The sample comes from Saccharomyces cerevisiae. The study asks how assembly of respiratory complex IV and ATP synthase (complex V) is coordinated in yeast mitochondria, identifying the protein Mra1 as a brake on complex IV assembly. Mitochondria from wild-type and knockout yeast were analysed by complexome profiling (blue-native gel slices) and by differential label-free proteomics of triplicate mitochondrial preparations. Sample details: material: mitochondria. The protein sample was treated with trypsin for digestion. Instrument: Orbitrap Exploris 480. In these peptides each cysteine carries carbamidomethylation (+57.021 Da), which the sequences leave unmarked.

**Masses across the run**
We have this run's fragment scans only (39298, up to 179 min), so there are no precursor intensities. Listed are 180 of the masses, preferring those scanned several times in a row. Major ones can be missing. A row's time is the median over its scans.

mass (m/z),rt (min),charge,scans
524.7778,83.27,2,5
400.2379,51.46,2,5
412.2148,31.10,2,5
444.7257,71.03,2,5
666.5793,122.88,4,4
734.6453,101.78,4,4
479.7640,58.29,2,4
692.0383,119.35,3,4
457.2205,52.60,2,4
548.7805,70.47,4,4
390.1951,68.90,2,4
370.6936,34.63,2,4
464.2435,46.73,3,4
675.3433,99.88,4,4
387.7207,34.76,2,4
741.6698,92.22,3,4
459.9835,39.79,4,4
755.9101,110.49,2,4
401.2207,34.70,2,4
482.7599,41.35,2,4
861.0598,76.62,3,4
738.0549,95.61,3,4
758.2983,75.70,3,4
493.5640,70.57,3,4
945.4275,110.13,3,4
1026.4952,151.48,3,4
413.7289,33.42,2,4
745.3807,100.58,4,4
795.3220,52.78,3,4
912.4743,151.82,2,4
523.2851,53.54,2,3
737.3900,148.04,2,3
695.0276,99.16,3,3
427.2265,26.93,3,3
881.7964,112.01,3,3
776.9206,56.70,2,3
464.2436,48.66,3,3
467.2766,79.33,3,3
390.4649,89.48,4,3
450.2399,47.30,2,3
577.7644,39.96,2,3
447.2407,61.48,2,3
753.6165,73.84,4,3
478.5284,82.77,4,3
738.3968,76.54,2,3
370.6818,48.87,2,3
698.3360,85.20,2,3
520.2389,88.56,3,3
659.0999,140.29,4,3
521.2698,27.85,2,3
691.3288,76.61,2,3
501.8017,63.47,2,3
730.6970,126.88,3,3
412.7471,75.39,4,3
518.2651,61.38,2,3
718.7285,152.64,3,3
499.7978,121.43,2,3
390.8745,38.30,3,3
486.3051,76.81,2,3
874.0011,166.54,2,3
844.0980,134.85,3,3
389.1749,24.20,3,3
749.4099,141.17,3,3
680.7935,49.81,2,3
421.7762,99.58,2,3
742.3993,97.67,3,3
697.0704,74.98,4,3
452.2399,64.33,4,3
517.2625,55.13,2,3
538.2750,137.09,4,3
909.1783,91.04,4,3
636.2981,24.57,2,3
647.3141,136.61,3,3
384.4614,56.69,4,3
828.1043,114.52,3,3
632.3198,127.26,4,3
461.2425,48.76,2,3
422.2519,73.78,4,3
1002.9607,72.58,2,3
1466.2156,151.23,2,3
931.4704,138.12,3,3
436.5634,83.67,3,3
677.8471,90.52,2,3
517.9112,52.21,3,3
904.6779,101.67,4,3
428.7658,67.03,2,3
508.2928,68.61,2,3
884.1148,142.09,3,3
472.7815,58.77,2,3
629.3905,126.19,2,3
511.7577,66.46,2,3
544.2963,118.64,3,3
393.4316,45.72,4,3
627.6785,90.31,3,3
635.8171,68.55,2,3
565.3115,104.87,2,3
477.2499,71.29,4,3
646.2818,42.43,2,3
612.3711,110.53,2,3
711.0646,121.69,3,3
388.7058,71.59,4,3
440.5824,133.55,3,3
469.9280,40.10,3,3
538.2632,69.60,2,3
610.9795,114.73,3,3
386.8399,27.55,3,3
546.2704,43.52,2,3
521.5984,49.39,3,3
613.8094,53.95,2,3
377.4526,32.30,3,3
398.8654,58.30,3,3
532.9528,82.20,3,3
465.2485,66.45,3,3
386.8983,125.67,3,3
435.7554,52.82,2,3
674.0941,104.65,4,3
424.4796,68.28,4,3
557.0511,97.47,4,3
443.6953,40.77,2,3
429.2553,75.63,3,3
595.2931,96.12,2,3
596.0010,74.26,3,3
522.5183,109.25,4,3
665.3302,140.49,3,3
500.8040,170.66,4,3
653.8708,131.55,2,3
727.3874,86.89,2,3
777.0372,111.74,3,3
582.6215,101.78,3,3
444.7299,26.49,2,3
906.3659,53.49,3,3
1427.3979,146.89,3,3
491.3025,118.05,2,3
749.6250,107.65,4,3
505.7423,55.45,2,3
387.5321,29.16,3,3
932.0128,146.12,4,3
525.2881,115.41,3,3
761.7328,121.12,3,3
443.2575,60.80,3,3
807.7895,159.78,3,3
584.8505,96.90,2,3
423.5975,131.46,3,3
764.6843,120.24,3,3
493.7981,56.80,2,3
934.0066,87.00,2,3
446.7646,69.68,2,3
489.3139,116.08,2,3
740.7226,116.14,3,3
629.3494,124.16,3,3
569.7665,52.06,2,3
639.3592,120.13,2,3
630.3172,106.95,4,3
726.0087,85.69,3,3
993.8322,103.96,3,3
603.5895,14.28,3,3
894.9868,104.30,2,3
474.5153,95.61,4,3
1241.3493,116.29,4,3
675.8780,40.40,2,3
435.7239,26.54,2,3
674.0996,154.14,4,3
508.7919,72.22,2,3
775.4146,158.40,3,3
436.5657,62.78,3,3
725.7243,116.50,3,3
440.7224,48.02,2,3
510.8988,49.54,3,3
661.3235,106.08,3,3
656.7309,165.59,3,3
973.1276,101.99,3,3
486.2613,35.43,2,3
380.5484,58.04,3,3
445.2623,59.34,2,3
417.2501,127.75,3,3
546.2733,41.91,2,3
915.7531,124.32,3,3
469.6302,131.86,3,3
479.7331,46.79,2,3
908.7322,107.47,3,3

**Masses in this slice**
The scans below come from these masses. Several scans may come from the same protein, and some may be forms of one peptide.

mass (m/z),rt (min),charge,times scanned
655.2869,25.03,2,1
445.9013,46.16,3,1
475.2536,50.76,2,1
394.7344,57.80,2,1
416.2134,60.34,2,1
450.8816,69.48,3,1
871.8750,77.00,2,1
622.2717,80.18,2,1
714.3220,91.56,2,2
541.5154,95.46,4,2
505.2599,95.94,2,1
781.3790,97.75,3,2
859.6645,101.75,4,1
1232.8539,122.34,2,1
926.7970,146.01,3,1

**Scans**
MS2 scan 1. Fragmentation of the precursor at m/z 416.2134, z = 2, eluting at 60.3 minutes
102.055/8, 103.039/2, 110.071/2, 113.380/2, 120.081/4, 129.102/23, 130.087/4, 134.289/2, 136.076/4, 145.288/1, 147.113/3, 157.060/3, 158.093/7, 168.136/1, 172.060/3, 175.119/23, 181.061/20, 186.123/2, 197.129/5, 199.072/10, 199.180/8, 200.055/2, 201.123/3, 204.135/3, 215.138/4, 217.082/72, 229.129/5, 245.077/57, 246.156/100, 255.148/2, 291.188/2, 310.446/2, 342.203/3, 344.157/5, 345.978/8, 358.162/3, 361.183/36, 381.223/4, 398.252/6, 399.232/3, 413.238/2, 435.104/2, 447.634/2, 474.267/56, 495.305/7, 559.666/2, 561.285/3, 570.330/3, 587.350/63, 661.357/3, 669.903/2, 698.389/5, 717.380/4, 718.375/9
Fragment annotation:
175.119: y1
246.156: y2
361.183: y3
474.267: y4
587.350: y5
245.077: b2
358.162: b3
158.093: y1-NH3
229.129: y2-NH3
344.157: y3-NH3
570.330: y5-NH3
698.389: y6-H2O
217.082: a2
342.203: internal LLD
413.238: internal LLDA
102.055: imm E
Best hit: DELLDAR
Probability: 99%
Protein: PUP1 protein homolog (YIL077C, P40508)

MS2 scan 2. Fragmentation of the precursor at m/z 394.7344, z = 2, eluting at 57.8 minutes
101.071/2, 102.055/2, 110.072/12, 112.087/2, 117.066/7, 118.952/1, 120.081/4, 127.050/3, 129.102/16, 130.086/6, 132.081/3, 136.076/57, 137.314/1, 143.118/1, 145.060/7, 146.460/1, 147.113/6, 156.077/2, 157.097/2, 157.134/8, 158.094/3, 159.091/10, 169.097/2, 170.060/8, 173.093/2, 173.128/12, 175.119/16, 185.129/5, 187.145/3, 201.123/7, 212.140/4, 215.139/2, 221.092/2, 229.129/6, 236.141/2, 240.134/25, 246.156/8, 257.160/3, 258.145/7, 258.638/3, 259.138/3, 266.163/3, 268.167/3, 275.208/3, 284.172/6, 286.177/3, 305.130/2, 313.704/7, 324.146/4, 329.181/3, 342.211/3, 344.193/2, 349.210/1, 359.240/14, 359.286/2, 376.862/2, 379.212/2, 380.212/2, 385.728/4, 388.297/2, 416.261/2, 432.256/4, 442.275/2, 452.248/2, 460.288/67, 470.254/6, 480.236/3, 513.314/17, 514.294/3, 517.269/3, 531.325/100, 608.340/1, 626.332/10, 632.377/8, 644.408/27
Fragment annotation:
175.119: y1
246.156: y2
359.240: y3
460.288: y4
531.325: y5
266.163: y5^2+
644.408: y6
145.060: b2
258.145: b3
329.181: b4
158.094: y1-NH3
229.129: y2-NH3
342.211: y3-NH3
442.275: y4-H2O
513.314: y5-H2O
514.294: y5-NH3
257.160: y5-H2O^2+
313.704: y6-H2O^2+
127.050: b2-H2O
240.134: b3-H2O
117.066: a2
385.728: parent-H2O^2+
157.134: internal LA-CO
173.093: internal AT
173.128: internal SL-CO
185.129: internal LA
187.145: internal TL-CO
201.123: internal SL
215.139: internal TL
268.167: internal LAT-H2O
286.177: internal LAT
112.087: imm R-NH3
Best hit: GSLATLAR
Probability: 99%
Protein: Mitochondrial carnitine carrier (CRC1, Q12289)

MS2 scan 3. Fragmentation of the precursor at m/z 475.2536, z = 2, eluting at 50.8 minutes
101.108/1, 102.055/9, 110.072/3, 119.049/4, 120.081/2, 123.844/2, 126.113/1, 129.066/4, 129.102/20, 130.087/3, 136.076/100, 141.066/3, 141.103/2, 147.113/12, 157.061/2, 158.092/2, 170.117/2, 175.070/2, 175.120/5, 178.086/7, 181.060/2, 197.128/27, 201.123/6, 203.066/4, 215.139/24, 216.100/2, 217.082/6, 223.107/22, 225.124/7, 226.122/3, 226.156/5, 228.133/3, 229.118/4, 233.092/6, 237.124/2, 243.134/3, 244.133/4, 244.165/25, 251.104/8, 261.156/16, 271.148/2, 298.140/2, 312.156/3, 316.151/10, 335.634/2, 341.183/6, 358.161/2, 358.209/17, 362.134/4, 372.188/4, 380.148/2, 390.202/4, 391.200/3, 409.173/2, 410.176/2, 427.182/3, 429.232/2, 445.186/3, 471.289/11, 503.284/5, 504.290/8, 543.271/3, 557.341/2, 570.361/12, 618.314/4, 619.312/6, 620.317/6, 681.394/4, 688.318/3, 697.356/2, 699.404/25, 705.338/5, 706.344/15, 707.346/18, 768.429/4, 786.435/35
Fragment annotation:
147.113: y1
244.165: y2
358.209: y3
471.289: y4
570.361: y5
699.404: y6
786.435: y7
251.104: b2
380.148: b3
706.344: b6
129.102: y1-H2O
130.087: y1-NH3
226.156: y2-H2O
341.183: y3-NH3
681.394: y6-H2O
768.429: y7-H2O
233.092: b2-H2O
362.134: b3-H2O
223.107: a2
201.123: internal EV-CO
217.082: internal SE
228.133: internal IN
229.118: internal EV
298.140: internal SEV-H2O
316.151: internal SEV
429.232: internal SEVI
101.108: imm K
102.055: imm E
136.076: imm Y
Best hit: YSEVINPK
Probability: 99%
Protein: Omega-amidase NIT3 (NIT3, P49954)
Probably co-isolated: ELSDLENK/2 at m/z 474.24, with b2 243.134, y2 261.156, y3 390.202, y4 503.284, y5 618.314, y6 705.338

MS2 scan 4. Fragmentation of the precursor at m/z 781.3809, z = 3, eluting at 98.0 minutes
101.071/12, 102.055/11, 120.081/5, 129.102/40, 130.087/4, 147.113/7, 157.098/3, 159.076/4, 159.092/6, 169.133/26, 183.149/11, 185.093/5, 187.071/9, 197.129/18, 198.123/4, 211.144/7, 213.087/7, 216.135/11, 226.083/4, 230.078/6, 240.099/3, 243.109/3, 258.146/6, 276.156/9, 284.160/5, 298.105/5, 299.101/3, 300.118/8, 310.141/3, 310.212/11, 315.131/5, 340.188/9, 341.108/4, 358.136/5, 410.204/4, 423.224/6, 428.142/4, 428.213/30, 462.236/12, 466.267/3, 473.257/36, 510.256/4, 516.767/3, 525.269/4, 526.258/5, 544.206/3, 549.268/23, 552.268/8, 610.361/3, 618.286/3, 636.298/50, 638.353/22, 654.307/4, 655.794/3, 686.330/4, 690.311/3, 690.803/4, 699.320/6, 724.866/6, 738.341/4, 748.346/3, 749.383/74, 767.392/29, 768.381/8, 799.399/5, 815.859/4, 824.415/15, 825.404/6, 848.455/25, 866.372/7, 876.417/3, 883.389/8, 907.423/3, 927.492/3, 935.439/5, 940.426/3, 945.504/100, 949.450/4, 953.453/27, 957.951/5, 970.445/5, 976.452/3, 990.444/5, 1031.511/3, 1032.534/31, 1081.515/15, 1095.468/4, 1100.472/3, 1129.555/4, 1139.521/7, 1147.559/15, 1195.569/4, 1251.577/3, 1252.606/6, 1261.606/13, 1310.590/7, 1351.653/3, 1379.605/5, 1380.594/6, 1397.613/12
Fragment annotation:
147.113: y1
276.156: y2
462.236: y3
549.268: y4
636.298: y5
749.383: y6
848.455: y7
945.504: y8
473.257: y8^2+
1032.534: y9
516.767: y9^2+
1147.559: y10
1261.606: y11
957.951: y17^2+
216.135: b2
157.098: b3^2+
428.213: b4
525.269: b5
638.353: b6
767.392: b7
824.415: b8
953.453: b9
1081.515: b10
1195.569: b11
1310.590: b12
655.794: b12^2+
1397.613: b13
699.320: b13^2+
129.102: y1-H2O
130.087: y1-NH3
258.146: y2-H2O
618.286: y5-H2O
310.141: y5-NH3^2+
927.492: y8-H2O
1129.555: y10-H2O
686.330: y12-H2O^2+
949.450: y17-NH3^2+
198.123: b2-H2O
410.204: b4-H2O
935.439: b9-H2O
1379.605: b13-H2O
1380.594: b13-NH3
690.311: b13-H2O^2+
690.803: b13-NH3^2+
610.361: a6
159.076: internal EG-CO
169.133: internal PV-CO
183.149: internal PI-CO
185.093: internal SP
187.071: internal EG
197.129: internal PV
211.144: internal PI
213.087: internal PD
230.078: internal ND
243.109: internal QN
284.160: internal SPV
300.118: internal SPD
310.212: internal PVL
315.131: internal GEQ
340.188: internal PIE
358.136: internal QND
423.224: internal PDPI
552.268: internal PDPIE
654.307: internal PIEGEQ
101.071: imm Q
102.055: imm E
159.092: imm W
Best hit: KSPDPIEGEQNDSPVLSSWEK
Probability: 90%
Protein: PUP1 protein homolog (YIL077C, P40508)

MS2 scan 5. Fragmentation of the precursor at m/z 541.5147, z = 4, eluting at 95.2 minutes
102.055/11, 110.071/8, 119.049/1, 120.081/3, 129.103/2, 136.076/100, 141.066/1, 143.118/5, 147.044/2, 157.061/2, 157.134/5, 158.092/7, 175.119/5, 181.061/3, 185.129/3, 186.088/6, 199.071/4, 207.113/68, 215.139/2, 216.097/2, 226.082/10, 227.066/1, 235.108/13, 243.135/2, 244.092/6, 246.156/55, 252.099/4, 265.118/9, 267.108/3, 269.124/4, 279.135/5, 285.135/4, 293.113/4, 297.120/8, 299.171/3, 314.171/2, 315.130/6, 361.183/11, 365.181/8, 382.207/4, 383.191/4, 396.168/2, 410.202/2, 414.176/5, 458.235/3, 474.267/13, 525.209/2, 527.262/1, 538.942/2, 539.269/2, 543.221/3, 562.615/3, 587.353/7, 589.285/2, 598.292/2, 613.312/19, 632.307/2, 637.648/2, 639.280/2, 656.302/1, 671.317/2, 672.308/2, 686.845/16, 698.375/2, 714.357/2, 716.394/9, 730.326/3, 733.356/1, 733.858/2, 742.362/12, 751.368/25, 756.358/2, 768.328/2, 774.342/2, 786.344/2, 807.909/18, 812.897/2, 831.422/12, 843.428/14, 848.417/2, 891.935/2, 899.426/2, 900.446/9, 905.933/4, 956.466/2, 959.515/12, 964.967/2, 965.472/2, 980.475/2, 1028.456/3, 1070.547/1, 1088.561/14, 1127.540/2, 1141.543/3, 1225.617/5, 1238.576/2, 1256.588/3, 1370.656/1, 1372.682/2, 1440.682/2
Relative to scan 1, the neutral mass is about 1331.62 Da heavier. Recurring here: that scan's y1, y2, y3, y4 and y5.
Fragment annotation:
175.119: y1
246.156: y2
361.183: y3
474.267: y4
587.353: y5
716.394: y6
831.422: y7
959.515: y8
1088.561: y9
1225.617: y10
613.312: y10^2+
1372.682: y11
686.845: y11^2+
458.235: y11^3+
751.368: y12^2+
807.909: y13^2+
538.942: y13^3+
843.428: y14^2+
562.615: y14^3+
900.446: y15^2+
964.967: y16^2+
235.108: b2
158.092: y1-NH3
1070.547: y9-H2O
742.362: y12-H2O^2+
891.935: y15-NH3^2+
956.466: y16-NH3^2+
207.113: a2
157.134: internal AI-CO
185.129: internal AI
186.088: internal NA
215.139: internal IE-CO
216.097: internal EN-CO
226.082: internal EN-H2O
243.135: internal IE
244.092: internal EN
265.118: internal YE-CO
267.108: internal HE
285.135: internal FH
293.113: internal YE
297.120: internal ENA-H2O
299.171: internal NAI
314.171: internal AIE
315.130: internal ENA
396.168: internal EFH-H2O
414.176: internal EFH
527.262: internal IEFH
543.221: internal EFHE
102.055: imm E
110.071: imm H
120.081: imm F
136.076: imm Y
965.472: y16^2+ 13C
Best hit: AYENAIEFHEKDELLDAR
Probability: 99%
Protein: PUP1 protein homolog (YIL077C, P40508)

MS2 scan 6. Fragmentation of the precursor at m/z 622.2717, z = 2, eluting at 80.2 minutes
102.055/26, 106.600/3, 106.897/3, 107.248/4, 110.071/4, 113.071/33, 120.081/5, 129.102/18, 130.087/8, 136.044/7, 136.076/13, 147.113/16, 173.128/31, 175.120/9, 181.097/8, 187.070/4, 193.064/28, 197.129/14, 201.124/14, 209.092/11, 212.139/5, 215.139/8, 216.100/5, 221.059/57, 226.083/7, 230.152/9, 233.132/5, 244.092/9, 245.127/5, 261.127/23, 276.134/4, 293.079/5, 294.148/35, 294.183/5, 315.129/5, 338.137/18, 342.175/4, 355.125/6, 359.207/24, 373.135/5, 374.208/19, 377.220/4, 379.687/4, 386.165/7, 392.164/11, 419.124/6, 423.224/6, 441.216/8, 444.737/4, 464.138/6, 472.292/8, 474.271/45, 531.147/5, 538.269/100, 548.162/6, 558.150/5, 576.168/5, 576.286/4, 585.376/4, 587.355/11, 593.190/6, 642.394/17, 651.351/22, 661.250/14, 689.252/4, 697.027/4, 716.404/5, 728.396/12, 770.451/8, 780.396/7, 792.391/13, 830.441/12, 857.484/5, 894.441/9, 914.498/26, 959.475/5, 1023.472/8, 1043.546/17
Fragment annotation:
147.113: y1
294.148: y2
441.216: y3
538.269: y4
651.351: y5
780.396: y6
894.441: y7
1023.472: y8
221.059: b2
593.190: b5
129.102: y1-H2O
130.087: y1-NH3
230.152: y2-CH4SO
377.220: y3-CH4SO
474.271: y4-CH4SO
587.355: y5-CH4SO
830.441: y7-CH4SO
193.064: a2
355.125: internal ENE-H2O
373.135: internal ENE
392.164: internal PFM[Oxidation]
102.055: imm E
120.081: imm F
Best hit: GM[Dioxidation]ENELPFM[Oxidation]K
Probability: 85%
Alternative assignments: something unlisted, probability 15%
Protein: PUP1 protein homolog (YIL077C, P40508)

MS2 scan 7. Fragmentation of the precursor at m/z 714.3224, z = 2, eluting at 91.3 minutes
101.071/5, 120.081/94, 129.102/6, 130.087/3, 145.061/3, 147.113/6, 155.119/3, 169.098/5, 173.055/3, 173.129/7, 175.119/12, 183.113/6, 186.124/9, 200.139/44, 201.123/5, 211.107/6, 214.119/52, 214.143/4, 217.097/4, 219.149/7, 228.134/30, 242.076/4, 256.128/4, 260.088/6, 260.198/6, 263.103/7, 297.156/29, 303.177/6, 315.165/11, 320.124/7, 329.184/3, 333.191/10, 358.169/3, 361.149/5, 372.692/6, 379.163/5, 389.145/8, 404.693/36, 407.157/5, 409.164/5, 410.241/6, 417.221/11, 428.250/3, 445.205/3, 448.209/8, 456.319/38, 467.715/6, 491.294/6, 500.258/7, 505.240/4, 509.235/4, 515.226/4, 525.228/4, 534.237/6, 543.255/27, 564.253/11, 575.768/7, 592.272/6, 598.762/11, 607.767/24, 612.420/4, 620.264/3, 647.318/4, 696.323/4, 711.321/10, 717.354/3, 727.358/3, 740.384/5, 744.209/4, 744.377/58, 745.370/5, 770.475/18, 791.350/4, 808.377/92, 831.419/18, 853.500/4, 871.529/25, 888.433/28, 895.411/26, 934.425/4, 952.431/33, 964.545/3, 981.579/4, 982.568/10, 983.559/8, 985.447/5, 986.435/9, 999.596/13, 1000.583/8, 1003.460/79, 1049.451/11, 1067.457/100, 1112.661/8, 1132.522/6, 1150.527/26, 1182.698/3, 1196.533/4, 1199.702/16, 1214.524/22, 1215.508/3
Fragment annotation:
175.119: y1
303.177: y2
417.221: y3
564.253: y4
711.321: y5
808.377: y6
404.693: y6^2+
895.411: y7
448.209: y7^2+
952.431: y8
1067.457: y9
534.237: y9^2+
1214.524: y10
607.767: y10^2+
214.119: b3
620.264: b7
500.258: y4-CH4SO
744.377: y6-CH4SO
791.350: y6-NH3
372.692: y6-CH4SO^2+
888.433: y8-CH4SO
934.425: y8-H2O
467.715: y8-H2O^2+
1003.460: y9-CH4SO
1049.451: y9-H2O
525.228: y9-H2O^2+
1150.527: y10-CH4SO
575.768: y10-CH4SO^2+
598.762: y10-H2O^2+
515.226: b6-H2O
186.124: a3
592.272: a7
145.061: internal GS
173.055: internal N[Deamidated]G
242.076: internal N[Deamidated]GS-H2O
260.088: internal N[Deamidated]GS
263.103: internal FN[Deamidated]
320.124: internal FN[Deamidated]G
407.157: internal FN[Deamidated]GS
101.071: imm Q
120.081: imm F
Best hit: GGVFN[Deamidated]GSPFM[Oxidation]NQR
Probability: 99%
Protein: PUP1 protein homolog (YIL077C, P40508)

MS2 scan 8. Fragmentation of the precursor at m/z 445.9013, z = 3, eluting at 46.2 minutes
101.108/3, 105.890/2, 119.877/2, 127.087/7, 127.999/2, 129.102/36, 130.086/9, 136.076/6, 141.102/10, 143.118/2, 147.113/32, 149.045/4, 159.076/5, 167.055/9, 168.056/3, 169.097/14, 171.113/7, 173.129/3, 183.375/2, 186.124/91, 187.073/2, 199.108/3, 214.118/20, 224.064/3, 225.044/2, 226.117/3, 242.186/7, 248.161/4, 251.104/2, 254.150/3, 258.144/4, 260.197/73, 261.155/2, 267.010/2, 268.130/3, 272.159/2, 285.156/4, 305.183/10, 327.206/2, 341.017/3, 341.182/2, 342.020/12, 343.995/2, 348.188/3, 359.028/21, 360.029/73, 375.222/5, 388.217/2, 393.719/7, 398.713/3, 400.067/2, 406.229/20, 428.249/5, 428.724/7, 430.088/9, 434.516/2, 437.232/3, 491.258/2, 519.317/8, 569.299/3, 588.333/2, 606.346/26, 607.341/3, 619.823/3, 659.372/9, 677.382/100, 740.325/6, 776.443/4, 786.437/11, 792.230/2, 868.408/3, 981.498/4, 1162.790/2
Fragment annotation:
147.113: y1
261.155: y2
348.188: y3
740.325: y6
868.408: y7
981.498: y8
491.258: y8^2+
569.299: y10^2+
619.823: y11^2+
199.108: b2
129.102: y1-H2O
130.086: y1-NH3
171.113: a2
101.108: imm K
136.076: imm Y
Best hit: PTGVLKDNYSNK
Probability: 90%
Protein: PUP1 protein homolog (YIL077C, P40508)

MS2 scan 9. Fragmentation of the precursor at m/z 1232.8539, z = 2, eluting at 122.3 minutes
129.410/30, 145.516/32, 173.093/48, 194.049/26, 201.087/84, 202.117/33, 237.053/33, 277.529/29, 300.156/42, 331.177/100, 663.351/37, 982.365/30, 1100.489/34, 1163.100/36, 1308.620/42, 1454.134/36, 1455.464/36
Fragment annotation: -
Best hit: none found

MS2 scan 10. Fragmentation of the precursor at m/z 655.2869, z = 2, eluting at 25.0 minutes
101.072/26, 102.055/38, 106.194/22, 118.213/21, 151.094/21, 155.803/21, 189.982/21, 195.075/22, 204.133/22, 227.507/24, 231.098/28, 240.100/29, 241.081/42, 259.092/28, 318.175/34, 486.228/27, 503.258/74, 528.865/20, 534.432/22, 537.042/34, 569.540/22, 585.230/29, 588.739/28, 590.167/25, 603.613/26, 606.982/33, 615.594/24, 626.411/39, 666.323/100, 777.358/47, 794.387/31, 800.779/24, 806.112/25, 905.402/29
Fragment annotation:
204.133: y2
318.175: y3
503.258: y5
666.323: y6
794.387: y7
259.092: b2
486.228: y5-NH3
777.358: y7-NH3
905.402: y8-NH3
241.081: b2-H2O
102.055: a1
231.098: a2
101.072: imm Q
Best hit: EEEQQYGQNGK
Probability: 99%
Protein: PUP1 protein homolog (YIL077C, P40508)

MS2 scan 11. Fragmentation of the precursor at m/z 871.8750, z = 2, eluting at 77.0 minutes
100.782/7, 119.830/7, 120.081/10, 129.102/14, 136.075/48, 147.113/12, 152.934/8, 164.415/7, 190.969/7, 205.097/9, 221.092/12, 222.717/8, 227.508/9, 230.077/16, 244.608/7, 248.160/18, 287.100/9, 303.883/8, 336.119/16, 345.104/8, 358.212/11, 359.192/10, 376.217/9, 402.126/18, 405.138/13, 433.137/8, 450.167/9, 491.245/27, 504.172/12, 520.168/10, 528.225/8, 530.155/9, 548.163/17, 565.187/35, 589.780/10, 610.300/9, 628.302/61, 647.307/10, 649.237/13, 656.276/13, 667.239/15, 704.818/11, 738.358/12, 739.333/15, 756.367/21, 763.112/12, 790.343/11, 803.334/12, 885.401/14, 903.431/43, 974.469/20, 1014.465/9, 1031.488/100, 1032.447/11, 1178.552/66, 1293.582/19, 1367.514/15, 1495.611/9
Fragment annotation:
147.113: y1
248.160: y2
376.217: y3
491.245: y4
628.302: y5
756.367: y6
903.431: y7
974.469: y8
1031.488: y9
1178.552: y10
589.780: y10^2+
1293.582: y11
647.307: y11^2+
790.343: y14^2+
221.092: b2
336.119: b3
450.167: b4
565.187: b5
1367.514: b12
129.102: y1-H2O
358.212: y3-H2O
359.192: y3-NH3
610.300: y5-H2O
738.358: y6-H2O
739.333: y6-NH3
1014.465: y9-NH3
433.137: b4-NH3
548.163: b5-NH3
205.097: internal FG
230.077: internal DN
287.100: internal GDN
345.104: internal DND
402.126: internal GDND
120.081: imm F
136.075: imm Y
Best hit: YGDNDFGAFQHDQTK
Probability: 99%
Protein: PUP1 protein homolog (YIL077C, P40508)

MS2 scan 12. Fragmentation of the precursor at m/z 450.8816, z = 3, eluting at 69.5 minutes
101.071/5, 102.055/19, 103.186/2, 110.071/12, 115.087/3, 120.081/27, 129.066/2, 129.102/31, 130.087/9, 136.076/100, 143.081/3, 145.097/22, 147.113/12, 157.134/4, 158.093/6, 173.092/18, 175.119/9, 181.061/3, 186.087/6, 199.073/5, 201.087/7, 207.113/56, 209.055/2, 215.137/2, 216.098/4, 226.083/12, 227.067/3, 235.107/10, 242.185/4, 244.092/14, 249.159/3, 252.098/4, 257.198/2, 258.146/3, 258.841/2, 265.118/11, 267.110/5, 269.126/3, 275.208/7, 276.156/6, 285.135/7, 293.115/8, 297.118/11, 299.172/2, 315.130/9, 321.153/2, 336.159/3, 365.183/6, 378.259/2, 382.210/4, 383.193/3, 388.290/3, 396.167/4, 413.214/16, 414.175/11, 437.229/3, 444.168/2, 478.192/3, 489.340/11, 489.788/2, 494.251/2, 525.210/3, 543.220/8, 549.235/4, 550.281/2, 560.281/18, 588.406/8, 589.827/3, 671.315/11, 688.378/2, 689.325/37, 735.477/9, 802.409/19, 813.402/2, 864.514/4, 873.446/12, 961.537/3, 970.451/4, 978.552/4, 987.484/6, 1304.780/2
Against scan 5, this peptide measures about 812.41 Da lighter. The peaks in common include that scan's b2. Moved by the same mass, divided by the ion's charge: scan 5's y8 to 147.113 (y1 here), y9 to 276.156 (y2 here), y10 to 413.214 (y3 here), y10^2+ to 207.113 (y3^2+ here), y11 to 560.281 (y4 here).
Fragment annotation:
147.113: y1
276.156: y2
413.214: y3
207.113: y3^2+
560.281: y4
689.325: y5
802.409: y6
873.446: y7
437.229: y7^2+
987.484: y8
494.251: y8^2+
235.107: b2
478.192: b4
549.235: b5
129.102: y1-H2O
130.087: y1-NH3
258.146: y2-H2O
671.315: y5-H2O
970.451: y8-NH3
336.159: a3
158.093: internal NA-CO
186.087: internal NA
216.098: internal EN-CO
226.083: internal EN-H2O
244.092: internal EN
265.118: internal YE-CO
267.110: internal HE
285.135: internal FH
293.115: internal YE
297.118: internal ENA-H2O
299.172: internal NAI
315.130: internal ENA
396.167: internal EFH-H2O
414.175: internal EFH
543.220: internal EFHE
102.055: imm E
110.071: imm H
120.081: imm F
136.076: imm Y
Best hit: AYENAIEFHEK
Probability: 99%
Protein: PUP1 protein homolog (YIL077C, P40508)
Probably co-isolated: TAAENEFVTLKK/3 at m/z 450.91, with b2 173.092, y2 275.208, y3 388.290, y4 489.340, y5 588.406, y6 735.477, y7 864.514

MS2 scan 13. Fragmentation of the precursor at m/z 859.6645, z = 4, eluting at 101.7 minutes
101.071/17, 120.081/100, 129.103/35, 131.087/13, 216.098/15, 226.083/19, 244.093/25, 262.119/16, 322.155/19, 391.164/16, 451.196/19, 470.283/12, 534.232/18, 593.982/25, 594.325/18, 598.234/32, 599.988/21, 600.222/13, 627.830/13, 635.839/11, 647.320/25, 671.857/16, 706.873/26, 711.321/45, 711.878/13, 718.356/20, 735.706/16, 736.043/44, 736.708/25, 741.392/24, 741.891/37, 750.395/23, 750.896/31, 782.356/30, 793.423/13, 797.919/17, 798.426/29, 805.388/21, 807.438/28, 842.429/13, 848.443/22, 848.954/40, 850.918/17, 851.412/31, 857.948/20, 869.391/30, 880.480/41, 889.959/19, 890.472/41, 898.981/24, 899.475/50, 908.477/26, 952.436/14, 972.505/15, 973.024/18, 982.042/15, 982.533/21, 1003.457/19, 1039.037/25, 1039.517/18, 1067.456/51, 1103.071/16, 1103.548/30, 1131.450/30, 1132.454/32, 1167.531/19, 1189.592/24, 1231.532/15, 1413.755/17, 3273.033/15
Fragment annotation: -
Best hit: no reliable match

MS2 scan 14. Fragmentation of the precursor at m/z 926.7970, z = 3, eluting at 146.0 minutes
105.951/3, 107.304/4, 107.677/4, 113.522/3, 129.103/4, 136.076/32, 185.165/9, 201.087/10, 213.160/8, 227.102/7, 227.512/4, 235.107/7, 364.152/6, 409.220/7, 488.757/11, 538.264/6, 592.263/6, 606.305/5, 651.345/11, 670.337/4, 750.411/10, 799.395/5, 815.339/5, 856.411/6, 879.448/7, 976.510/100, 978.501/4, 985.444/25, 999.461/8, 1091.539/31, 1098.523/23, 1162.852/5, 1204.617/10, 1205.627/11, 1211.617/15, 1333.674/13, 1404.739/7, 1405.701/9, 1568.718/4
Fragment annotation:
409.220: y3
538.264: y4
651.345: y5
750.411: y6
879.448: y7
976.510: y8
488.757: y8^2+
1091.539: y9
1204.617: y10
1333.674: y11
213.160: b2
670.337: b7
856.411: b9
985.444: b10
1098.523: b11
1211.617: b12
185.165: a2
201.087: internal AE
227.102: internal PE
235.107: internal YA
364.152: internal YAE
136.076: imm Y
1205.627: y10 13C
Best hit: IVAEAGEGEEIIYAELDPEVIESFR
Probability: 99%
Protein: Omega-amidase NIT3 (NIT3, P49954)

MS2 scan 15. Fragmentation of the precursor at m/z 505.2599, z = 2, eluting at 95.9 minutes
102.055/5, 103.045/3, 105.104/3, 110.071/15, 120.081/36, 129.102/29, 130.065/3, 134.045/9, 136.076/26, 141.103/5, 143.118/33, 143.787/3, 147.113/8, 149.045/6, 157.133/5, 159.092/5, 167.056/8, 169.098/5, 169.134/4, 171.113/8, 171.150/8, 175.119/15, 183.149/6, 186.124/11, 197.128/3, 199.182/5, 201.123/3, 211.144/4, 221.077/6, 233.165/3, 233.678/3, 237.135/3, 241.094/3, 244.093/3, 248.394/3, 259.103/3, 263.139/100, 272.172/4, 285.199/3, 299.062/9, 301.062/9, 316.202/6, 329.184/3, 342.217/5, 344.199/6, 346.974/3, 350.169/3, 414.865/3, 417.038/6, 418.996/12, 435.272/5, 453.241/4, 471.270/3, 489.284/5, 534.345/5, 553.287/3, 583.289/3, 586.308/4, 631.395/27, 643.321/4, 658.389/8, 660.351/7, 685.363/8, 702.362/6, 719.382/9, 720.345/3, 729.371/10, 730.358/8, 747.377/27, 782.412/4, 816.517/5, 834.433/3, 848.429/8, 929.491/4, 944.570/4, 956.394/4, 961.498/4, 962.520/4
Fragment annotation:
263.139: y2
350.169: y3
186.124: b2
342.217: b4
489.284: b5
660.351: b7
747.377: b8
169.098: b2-NH3
471.270: b5-H2O
586.308: b6-NH3
643.321: b7-NH3
729.371: b8-H2O
730.358: b8-NH3
719.382: a8
241.094: internal NGS-H2O
259.103: internal NGS
120.081: imm F
Best hit: KGGVFNGSPF
Probability: 99%
Protein: PUP1 protein homolog (YIL077C, P40508)

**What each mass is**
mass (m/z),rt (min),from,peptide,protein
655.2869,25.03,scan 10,EEEQQYGQNGK,YIL077C
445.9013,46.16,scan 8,PTGVLKDNYSNK,YIL077C
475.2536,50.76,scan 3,YSEVINPK,NIT3
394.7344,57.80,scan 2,GSLATLAR,CRC1
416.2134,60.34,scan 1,DELLDAR,YIL077C
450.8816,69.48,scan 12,AYENAIEFHEK,YIL077C
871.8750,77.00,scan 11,YGDNDFGAFQHDQTK,YIL077C
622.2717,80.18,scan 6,GM[Dioxidation]ENELPFM[Oxidation]K,YIL077C
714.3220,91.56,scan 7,GGVFN[Deamidated]GSPFM[Oxidation]NQR,YIL077C
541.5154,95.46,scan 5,AYENAIEFHEKDELLDAR,YIL077C
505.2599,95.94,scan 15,KGGVFNGSPF,YIL077C
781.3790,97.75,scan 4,KSPDPIEGEQNDSPVLSSWEK,YIL077C
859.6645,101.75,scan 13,unknown,-
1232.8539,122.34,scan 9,unknown,-
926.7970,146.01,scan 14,IVAEAGEGEEIIYAELDPEVIESFR,NIT3

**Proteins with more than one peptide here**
- Scans 1, 4, 5, 6, 7, 8, 10, 11, 12 and 15: 10 peptides of PUP1 protein homolog (YIL077C, P40508). These scans cover residues 5-25, 32-49, 128-154, 204-217 and 229-249 of its 320 residues.
- Scans 3 and 14: 2 peptides of Omega-amidase NIT3 (NIT3, P49954). These scans cover residues 67-74 and 247-271 of its 291 residues.